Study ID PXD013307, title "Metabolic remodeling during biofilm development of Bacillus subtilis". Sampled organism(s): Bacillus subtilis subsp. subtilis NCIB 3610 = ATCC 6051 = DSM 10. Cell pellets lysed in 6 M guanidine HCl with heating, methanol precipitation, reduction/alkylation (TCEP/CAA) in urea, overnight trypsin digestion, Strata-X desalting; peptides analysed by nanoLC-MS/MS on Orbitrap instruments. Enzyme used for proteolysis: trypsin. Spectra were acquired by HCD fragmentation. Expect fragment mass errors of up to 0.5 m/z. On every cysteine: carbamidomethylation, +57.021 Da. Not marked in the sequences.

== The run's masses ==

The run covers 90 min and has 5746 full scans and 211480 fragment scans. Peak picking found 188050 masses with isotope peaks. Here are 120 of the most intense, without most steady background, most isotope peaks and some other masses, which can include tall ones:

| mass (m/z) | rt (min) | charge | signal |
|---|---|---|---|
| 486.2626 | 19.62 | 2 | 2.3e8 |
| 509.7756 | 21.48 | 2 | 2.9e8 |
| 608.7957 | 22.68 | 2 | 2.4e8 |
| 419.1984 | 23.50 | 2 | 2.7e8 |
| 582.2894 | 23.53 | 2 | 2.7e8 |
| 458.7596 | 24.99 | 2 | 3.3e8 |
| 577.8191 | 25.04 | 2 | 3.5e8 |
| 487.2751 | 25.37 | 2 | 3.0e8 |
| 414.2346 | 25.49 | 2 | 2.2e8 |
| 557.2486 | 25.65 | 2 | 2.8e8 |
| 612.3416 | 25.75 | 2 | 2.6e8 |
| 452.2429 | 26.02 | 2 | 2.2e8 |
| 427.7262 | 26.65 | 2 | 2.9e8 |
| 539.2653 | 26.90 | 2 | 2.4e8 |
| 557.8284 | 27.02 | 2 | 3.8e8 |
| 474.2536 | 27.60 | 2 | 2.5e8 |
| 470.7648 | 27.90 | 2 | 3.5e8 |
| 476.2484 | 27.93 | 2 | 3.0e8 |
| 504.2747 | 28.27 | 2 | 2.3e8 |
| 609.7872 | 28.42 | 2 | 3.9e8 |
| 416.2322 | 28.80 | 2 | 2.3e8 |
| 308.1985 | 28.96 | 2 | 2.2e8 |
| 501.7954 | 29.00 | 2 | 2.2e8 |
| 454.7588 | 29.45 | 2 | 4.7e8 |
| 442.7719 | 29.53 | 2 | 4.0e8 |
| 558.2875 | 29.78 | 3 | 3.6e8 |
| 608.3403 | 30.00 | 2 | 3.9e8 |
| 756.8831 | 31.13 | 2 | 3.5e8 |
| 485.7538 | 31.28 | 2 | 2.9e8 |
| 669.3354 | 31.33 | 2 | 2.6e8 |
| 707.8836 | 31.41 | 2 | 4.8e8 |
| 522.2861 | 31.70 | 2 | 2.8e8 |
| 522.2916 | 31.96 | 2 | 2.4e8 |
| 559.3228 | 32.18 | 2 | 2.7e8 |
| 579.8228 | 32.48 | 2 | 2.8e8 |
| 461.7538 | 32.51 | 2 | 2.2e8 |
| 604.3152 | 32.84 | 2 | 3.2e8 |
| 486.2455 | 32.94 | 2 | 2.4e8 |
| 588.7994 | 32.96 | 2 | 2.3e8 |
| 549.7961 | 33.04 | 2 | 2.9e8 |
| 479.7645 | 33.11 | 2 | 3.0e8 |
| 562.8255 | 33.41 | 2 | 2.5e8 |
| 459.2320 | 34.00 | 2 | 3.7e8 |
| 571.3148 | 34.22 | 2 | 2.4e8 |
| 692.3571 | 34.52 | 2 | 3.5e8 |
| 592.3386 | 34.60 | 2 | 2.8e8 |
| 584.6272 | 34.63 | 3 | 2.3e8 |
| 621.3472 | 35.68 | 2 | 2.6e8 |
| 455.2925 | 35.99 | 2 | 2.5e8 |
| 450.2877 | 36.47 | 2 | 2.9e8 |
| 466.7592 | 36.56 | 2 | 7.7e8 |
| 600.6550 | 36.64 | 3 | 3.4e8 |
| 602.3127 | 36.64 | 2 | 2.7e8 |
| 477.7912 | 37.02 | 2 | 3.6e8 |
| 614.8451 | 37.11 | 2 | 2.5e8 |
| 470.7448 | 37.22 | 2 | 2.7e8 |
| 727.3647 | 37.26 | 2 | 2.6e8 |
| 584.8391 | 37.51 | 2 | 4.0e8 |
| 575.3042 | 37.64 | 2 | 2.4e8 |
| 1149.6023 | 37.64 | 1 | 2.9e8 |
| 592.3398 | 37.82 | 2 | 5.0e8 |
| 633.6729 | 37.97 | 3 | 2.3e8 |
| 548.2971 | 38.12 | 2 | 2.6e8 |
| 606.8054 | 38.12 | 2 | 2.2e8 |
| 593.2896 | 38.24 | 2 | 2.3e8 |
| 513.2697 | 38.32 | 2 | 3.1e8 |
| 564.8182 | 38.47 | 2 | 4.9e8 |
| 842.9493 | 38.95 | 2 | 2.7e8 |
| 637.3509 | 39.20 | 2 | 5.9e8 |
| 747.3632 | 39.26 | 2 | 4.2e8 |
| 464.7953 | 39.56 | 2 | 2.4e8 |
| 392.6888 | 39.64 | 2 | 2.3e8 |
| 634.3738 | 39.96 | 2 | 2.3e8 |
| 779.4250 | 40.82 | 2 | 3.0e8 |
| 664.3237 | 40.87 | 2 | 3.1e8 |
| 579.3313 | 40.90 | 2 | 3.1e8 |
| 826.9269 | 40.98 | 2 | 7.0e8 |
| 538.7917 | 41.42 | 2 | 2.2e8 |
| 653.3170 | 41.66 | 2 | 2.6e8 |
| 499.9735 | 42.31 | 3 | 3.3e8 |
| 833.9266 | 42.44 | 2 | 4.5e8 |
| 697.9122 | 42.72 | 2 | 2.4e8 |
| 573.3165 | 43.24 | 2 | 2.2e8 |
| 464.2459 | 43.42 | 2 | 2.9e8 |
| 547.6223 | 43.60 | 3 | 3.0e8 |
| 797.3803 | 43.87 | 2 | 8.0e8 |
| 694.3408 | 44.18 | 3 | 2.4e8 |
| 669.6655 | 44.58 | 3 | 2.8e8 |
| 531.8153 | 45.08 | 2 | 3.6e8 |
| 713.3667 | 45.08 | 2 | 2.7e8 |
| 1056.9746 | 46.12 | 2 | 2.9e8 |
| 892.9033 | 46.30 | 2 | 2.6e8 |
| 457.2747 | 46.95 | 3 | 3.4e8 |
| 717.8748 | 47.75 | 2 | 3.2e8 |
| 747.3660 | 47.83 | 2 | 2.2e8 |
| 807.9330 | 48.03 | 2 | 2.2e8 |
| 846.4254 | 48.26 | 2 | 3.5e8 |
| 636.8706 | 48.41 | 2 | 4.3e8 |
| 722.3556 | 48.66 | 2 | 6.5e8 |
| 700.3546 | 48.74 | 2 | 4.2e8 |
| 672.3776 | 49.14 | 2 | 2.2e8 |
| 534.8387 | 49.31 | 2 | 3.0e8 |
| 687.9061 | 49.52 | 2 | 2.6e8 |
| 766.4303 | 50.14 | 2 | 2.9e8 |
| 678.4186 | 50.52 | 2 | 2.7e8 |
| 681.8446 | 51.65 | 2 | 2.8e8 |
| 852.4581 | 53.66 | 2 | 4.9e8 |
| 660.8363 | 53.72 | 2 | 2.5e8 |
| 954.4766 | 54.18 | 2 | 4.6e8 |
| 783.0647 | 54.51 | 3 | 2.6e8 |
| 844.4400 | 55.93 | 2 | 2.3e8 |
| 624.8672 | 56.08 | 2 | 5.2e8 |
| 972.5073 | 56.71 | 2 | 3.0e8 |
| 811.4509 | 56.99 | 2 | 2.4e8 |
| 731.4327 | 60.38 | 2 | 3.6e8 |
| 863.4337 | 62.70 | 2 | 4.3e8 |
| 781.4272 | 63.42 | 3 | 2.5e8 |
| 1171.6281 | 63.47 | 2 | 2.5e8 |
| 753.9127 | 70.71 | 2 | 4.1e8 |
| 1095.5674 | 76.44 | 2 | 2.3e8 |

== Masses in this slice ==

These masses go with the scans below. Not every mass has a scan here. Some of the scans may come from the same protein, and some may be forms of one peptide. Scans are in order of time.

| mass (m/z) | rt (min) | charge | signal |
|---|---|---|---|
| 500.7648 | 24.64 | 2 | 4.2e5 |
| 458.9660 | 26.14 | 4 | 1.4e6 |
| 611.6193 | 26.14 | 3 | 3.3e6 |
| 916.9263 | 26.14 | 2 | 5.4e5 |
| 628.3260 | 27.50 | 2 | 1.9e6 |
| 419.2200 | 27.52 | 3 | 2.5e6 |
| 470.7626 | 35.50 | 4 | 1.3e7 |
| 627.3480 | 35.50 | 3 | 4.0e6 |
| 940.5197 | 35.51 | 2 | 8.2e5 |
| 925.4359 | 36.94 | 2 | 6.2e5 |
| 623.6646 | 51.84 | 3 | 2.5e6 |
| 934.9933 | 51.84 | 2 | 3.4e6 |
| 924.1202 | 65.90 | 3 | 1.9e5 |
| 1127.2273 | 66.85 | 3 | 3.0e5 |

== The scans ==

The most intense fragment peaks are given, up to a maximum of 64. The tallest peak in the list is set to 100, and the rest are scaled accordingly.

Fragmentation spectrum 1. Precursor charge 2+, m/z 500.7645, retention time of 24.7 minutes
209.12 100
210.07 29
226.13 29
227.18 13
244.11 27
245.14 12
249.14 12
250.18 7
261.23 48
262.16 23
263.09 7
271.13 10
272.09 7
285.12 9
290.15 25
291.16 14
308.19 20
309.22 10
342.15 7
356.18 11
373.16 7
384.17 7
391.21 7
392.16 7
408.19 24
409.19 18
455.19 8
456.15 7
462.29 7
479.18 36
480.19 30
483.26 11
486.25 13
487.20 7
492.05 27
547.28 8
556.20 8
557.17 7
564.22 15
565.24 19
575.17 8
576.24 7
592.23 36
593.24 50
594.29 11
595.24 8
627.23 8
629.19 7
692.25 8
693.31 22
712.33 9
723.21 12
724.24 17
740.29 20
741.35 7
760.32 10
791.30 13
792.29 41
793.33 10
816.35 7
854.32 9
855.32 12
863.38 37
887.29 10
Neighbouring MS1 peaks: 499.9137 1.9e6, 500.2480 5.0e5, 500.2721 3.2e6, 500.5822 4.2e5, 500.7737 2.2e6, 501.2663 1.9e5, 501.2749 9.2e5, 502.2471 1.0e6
Peptide: HAVGN[Deamidated]IFNK
Match probability: 0.85
Not ruled out: HAVGNIFN[Deamidated]K [0.05]
What each peak is for the leading candidate: 209.12 is b2, 593.24 is b6, 261.23 is y2 or y4++, 792.29 is y7, 863.38 is y8, 244.11 is y2-NH3, 290.15 is b3-H2O, 408.19 is y3, 693.31 is y6, 740.29 is b7, 308.19 is b3, 565.24 is a6, 723.21 is b7-NH3, 594.29 is b6 isotope, 793.33 is y7 isotope, 854.32 is b8, 712.33 is a7, 575.17 is b6-H2O, 741.35 is b7 isotope, 391.21 is y3-NH3, 462.29 is b5-H2O

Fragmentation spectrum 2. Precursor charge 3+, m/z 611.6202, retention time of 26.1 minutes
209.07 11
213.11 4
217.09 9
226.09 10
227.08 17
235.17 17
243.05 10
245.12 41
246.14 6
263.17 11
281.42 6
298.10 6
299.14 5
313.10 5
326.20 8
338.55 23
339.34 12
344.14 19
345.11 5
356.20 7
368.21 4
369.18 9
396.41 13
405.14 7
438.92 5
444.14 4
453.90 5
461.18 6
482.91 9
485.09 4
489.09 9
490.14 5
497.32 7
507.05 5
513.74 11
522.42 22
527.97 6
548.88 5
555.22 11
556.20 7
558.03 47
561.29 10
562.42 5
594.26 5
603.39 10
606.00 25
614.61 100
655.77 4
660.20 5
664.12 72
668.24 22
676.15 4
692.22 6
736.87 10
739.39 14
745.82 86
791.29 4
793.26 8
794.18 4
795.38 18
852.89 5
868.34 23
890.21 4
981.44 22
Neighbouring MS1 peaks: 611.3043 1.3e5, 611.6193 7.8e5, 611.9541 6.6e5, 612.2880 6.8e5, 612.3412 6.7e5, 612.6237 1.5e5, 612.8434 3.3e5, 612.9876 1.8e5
Peptide: EDVYVLAHDDDRTER
Match probability: 0.99
Not ruled out: none found
What each peak is: 614.61 is y10++, 745.82 is y12++, 664.12 is y11++, 558.03 is y9++, 245.12 is b2, 522.42 is y8++, 344.14 is b3, 795.38 is y13++, 227.08 is b2-H2O, 561.29 is y4, 489.09 is b4-H2O, 217.09 is a2, 326.20 is b3-H2O, 405.14 is y3, 453.90 is y7++, 507.05 is b4, 562.42 is y4 isotope, 791.29 is y6

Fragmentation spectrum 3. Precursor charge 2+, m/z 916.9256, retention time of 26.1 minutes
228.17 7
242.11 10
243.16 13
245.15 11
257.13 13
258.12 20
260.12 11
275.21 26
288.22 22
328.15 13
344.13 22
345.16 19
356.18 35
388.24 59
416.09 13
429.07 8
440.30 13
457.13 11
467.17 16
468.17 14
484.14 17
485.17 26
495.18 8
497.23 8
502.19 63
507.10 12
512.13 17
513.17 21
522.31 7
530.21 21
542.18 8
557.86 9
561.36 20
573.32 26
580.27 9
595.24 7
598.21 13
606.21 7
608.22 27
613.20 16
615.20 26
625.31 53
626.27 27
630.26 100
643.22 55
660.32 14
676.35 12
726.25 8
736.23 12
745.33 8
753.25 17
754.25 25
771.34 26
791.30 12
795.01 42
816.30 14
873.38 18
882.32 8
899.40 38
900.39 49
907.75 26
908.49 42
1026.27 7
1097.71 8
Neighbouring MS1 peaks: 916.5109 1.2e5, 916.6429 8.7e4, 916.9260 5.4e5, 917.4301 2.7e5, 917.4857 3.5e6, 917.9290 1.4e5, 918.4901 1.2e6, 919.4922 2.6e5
The same neutral mass as scan 2, in a different charge state and at about the same time. Shared peaks include that scan's b3, b4, y4, y6, y8++, y9++, y12++ and y13++.
Peptide: EDVYVLAHDDDRTER
Match probability: 0.99
Not ruled out: none found
What each peak is: 795.01 is y13++, 344.13 is b3, 561.36 is y4, 791.30 is y6, 676.35 is y5, 507.10 is b4, 245.15 is b2, 557.86 is y9++, 745.33 is y12++, 1026.27 is y8-NH3, 228.17 is b2-NH3, 522.31 is y8++, 606.21 is b5

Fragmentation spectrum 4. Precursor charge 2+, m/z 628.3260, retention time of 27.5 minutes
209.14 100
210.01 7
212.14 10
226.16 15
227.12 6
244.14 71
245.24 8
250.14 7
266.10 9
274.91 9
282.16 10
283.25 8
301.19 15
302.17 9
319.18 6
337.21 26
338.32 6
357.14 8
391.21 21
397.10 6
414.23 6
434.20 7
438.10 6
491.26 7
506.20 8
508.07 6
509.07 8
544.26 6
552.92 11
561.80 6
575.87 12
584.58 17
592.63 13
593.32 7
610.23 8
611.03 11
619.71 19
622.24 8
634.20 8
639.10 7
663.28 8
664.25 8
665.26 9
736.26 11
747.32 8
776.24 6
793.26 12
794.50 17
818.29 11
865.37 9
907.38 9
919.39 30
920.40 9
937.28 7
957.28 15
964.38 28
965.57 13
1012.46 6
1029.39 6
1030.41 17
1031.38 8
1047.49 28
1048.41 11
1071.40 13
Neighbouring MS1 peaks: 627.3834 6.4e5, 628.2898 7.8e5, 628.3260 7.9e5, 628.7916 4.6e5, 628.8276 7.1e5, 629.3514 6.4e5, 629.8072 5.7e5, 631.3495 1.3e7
Peptide: AHQTALQDFPK
Match probability: 0.99
Not ruled out: none found
What each peak is: 209.14 is b2, 244.14 is y2, 919.39 is y8, 1047.49 is y9, 337.21 is b3, 391.21 is y3, 1030.41 is y9-NH3, 226.16 is y2-H2O, 1048.41 is y9 isotope, 818.29 is y7, 920.40 is y8 isotope, 865.37 is b8, 506.20 is y4, 1031.38 is y9-NH3 isotope, 747.32 is y6, 622.24 is b6, 509.07 is b5, 634.20 is y5, 491.26 is b5-H2O, 1029.39 is y9-H2O, 1012.46 is b9, 438.10 is b4, 319.18 is b3-H2O

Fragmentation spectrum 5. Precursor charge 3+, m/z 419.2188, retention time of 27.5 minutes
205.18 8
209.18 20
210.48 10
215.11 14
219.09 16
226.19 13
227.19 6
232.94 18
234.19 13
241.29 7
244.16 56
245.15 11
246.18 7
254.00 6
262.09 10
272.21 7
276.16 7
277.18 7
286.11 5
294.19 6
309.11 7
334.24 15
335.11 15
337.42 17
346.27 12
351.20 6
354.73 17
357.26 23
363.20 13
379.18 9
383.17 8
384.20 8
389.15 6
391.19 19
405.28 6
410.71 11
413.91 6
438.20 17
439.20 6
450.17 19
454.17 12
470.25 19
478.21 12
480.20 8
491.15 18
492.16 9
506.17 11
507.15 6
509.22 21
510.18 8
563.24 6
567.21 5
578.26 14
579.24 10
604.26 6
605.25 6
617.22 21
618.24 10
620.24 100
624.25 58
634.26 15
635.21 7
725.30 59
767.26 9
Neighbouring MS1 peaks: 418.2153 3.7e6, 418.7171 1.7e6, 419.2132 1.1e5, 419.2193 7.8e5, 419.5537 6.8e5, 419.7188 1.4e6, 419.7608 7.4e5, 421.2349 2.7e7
The same neutral mass as scan 4, at another charge and at about the same time. Recurring here: scan 4's b2, b4, b5, y2, y3, y4 and y5.
Peptide: AHQTALQDFPK
Match probability: 0.99
Not ruled out: none found
What each peak is: 244.16 is y2, 509.22 is b5, 209.18 is b2, 391.19 is y3, 438.20 is b4, 634.26 is y5, 226.19 is y2-H2O, 506.17 is y4, 510.18 is b5 isotope, 635.21 is y5 isotope, 439.20 is b4 isotope

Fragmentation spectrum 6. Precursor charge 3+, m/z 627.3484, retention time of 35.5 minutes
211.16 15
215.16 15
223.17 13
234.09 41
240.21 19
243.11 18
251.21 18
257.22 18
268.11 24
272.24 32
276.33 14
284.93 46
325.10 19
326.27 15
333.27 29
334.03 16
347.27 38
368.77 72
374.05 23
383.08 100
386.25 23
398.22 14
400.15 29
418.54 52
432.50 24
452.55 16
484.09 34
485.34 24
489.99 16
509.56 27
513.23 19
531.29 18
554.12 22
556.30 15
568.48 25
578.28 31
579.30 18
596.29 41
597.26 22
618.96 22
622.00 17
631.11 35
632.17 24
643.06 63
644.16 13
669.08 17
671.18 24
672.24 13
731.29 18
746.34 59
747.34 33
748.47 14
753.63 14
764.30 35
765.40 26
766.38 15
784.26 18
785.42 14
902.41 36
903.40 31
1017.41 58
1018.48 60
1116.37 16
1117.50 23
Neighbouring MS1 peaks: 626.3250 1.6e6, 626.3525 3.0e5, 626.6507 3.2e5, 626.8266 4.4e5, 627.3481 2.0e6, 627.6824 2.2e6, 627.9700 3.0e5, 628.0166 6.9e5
Peptide: KKEPIPAVDGVDFHISK
Match probability: 0.99
Not ruled out: none found
What each peak is: 643.06 is y12++, 746.34 is y6, 1017.41 is y9, 234.09 is y2, 596.29 is b5, 347.27 is y3 or b6++, 902.41 is y8, 764.30 is b7, 631.11 is y5, 484.09 is y4, 747.34 is y6 isotope, 578.28 is b5-H2O, 432.50 is b8++, 386.25 is b3, 257.22 is b2, 489.99 is b9++

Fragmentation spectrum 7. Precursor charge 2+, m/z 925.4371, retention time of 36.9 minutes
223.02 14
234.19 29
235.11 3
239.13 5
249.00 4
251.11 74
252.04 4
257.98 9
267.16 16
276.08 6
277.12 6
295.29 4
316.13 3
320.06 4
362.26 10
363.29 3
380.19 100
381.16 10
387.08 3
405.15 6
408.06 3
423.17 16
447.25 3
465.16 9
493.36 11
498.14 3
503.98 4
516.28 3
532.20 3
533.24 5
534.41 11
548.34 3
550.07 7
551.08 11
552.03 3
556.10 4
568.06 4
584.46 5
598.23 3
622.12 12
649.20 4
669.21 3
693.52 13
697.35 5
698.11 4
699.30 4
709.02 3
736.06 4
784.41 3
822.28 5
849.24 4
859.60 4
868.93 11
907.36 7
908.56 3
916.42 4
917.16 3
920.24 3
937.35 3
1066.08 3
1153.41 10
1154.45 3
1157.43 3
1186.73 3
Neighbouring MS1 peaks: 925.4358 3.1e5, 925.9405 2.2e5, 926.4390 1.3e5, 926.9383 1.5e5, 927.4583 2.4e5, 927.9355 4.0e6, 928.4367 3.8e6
Peptide: IHEIGFSEDEAAQFEK
Match probability: 0.99
Not ruled out: none found
What each peak is: 380.19 is b3, 251.11 is b2, 423.17 is y3, 223.02 is a2, 693.52 is y6, 622.12 is y5, 868.93 is y15++, 551.08 is y4, 493.36 is b4, 362.26 is b3-H2O, 1153.41 is y10, 381.16 is b3 isotope, 465.16 is a4, 257.98 is y2-H2O, 405.15 is y3-H2O, 276.08 is y2, 697.35 is b6, 822.28 is y7, 532.20 is b5-H2O, 1154.45 is y10 isotope, 552.03 is y4 isotope, 937.35 is y8, 784.41 is b7, 920.24 is y8-NH3, 363.29 is b3-H2O isotope, 1157.43 is b10

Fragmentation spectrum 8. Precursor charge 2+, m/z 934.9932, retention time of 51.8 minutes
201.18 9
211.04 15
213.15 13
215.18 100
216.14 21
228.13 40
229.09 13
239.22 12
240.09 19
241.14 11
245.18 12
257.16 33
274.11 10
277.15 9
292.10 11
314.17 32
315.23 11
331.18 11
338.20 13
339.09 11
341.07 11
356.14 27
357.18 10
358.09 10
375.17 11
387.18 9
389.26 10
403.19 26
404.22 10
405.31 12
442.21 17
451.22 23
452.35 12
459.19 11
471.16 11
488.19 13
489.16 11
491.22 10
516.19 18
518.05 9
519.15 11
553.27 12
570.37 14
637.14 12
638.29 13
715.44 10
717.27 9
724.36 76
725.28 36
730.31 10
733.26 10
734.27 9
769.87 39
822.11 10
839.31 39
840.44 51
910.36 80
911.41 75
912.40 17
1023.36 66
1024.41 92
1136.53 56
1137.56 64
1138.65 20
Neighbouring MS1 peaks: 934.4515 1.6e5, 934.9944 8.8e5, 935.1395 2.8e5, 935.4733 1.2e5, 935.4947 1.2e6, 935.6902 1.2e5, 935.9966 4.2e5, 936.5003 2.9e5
Peptide: TLVQQYLLADSGELYR
Match probability: 0.99
Not ruled out: none found
What each peak is: 215.18 is b2, 910.36 is y8, 724.36 is y6, 1023.36 is y9, 1136.53 is y10, 839.31 is y7, 725.28 is y6 isotope, 314.17 is b3, 451.22 is y3, 442.21 is b4, 570.37 is b5, 338.20 is y2, 637.14 is y5, 553.27 is b5-NH3, 733.26 is b6

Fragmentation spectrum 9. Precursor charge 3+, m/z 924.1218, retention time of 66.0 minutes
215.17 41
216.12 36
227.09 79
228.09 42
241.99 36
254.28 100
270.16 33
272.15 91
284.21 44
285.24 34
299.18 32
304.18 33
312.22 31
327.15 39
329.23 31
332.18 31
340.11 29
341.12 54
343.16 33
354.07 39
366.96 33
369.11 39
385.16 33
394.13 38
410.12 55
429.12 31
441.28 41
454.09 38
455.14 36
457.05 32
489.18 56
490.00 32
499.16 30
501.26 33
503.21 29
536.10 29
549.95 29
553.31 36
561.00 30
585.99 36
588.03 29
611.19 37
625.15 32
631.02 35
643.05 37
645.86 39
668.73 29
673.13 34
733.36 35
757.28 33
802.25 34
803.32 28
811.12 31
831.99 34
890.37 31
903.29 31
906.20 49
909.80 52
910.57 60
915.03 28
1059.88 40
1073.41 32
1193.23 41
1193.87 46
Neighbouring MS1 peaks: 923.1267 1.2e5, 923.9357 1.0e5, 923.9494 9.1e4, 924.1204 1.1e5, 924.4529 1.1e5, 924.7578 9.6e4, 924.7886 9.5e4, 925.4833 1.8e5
Peptide: none found

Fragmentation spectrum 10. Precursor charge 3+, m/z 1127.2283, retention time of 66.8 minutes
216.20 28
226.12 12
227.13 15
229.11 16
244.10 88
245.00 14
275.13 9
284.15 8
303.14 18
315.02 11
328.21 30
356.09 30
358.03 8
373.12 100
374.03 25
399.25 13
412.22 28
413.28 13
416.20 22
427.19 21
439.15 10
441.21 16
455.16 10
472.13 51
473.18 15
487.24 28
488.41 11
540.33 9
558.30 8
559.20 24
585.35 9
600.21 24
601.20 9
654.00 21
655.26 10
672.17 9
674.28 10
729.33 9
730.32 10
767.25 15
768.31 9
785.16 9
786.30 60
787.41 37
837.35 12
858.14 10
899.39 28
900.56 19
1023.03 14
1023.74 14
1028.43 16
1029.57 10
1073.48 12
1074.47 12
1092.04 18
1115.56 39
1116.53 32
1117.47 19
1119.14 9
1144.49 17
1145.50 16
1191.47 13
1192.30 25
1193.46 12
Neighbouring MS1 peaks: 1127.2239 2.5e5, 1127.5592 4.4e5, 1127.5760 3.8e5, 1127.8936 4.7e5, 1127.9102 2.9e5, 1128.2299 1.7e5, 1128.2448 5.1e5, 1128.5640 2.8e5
Peptide: TLGFFEHQLALFDSQTDWQSEIGELALQR
Match probability: 0.90
Not ruled out: none found
What each peak is: 244.10 is a3, 786.30 is y7, 1115.56 is y10, 787.41 is y7 isotope, 1116.53 is y10 isotope, 899.39 is y8, 487.24 is y4, 600.21 is y5, 416.20 is y3, 900.56 is y8 isotope, 303.14 is y2, 1144.49 is b10, 1028.43 is y9, 1073.48 is b9, 488.41 is y4 isotope, 1029.57 is y9 isotope, 601.20 is y5 isotope, 729.33 is y6, 558.30 is y10++

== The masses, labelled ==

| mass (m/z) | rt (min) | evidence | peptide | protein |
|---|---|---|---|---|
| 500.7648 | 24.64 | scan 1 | HAVGN[Deamidated]IFNK (site uncertain) | yflT |
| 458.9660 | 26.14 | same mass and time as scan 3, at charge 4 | EDVYVLAHDDDRTER | yflT |
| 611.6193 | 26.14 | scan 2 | EDVYVLAHDDDRTER | yflT |
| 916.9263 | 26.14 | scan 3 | EDVYVLAHDDDRTER | yflT |
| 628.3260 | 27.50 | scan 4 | AHQTALQDFPK | yutE |
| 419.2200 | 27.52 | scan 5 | AHQTALQDFPK | yutE |
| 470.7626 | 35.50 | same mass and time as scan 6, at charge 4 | KKEPIPAVDGVDFHISK | appD |
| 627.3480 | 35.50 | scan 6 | KKEPIPAVDGVDFHISK | appD |
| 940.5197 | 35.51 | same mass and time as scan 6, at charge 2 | KKEPIPAVDGVDFHISK | appD |
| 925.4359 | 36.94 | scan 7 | IHEIGFSEDEAAQFEK | yflT |
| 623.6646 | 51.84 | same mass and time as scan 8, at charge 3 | TLVQQYLLADSGELYR | yutE |
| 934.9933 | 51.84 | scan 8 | TLVQQYLLADSGELYR | yutE |
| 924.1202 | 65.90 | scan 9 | not assigned | - |
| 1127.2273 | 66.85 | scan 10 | TLGFFEHQLALFDSQTDWQSEIGELALQR | yutE |

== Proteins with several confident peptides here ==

- Scans 1, 2, 3 and 7: 3 peptides of General stress protein 17M (yflT, P80241). These scans cover residues 29-43, 62-70 and 79-94 of its 115 residues.
- Scans 4, 5, 8 and 10: 3 peptides of Putative RNase YutE (yutE, O32126). These scans cover residues 12-40, 98-113 and 117-127 of its 144 residues.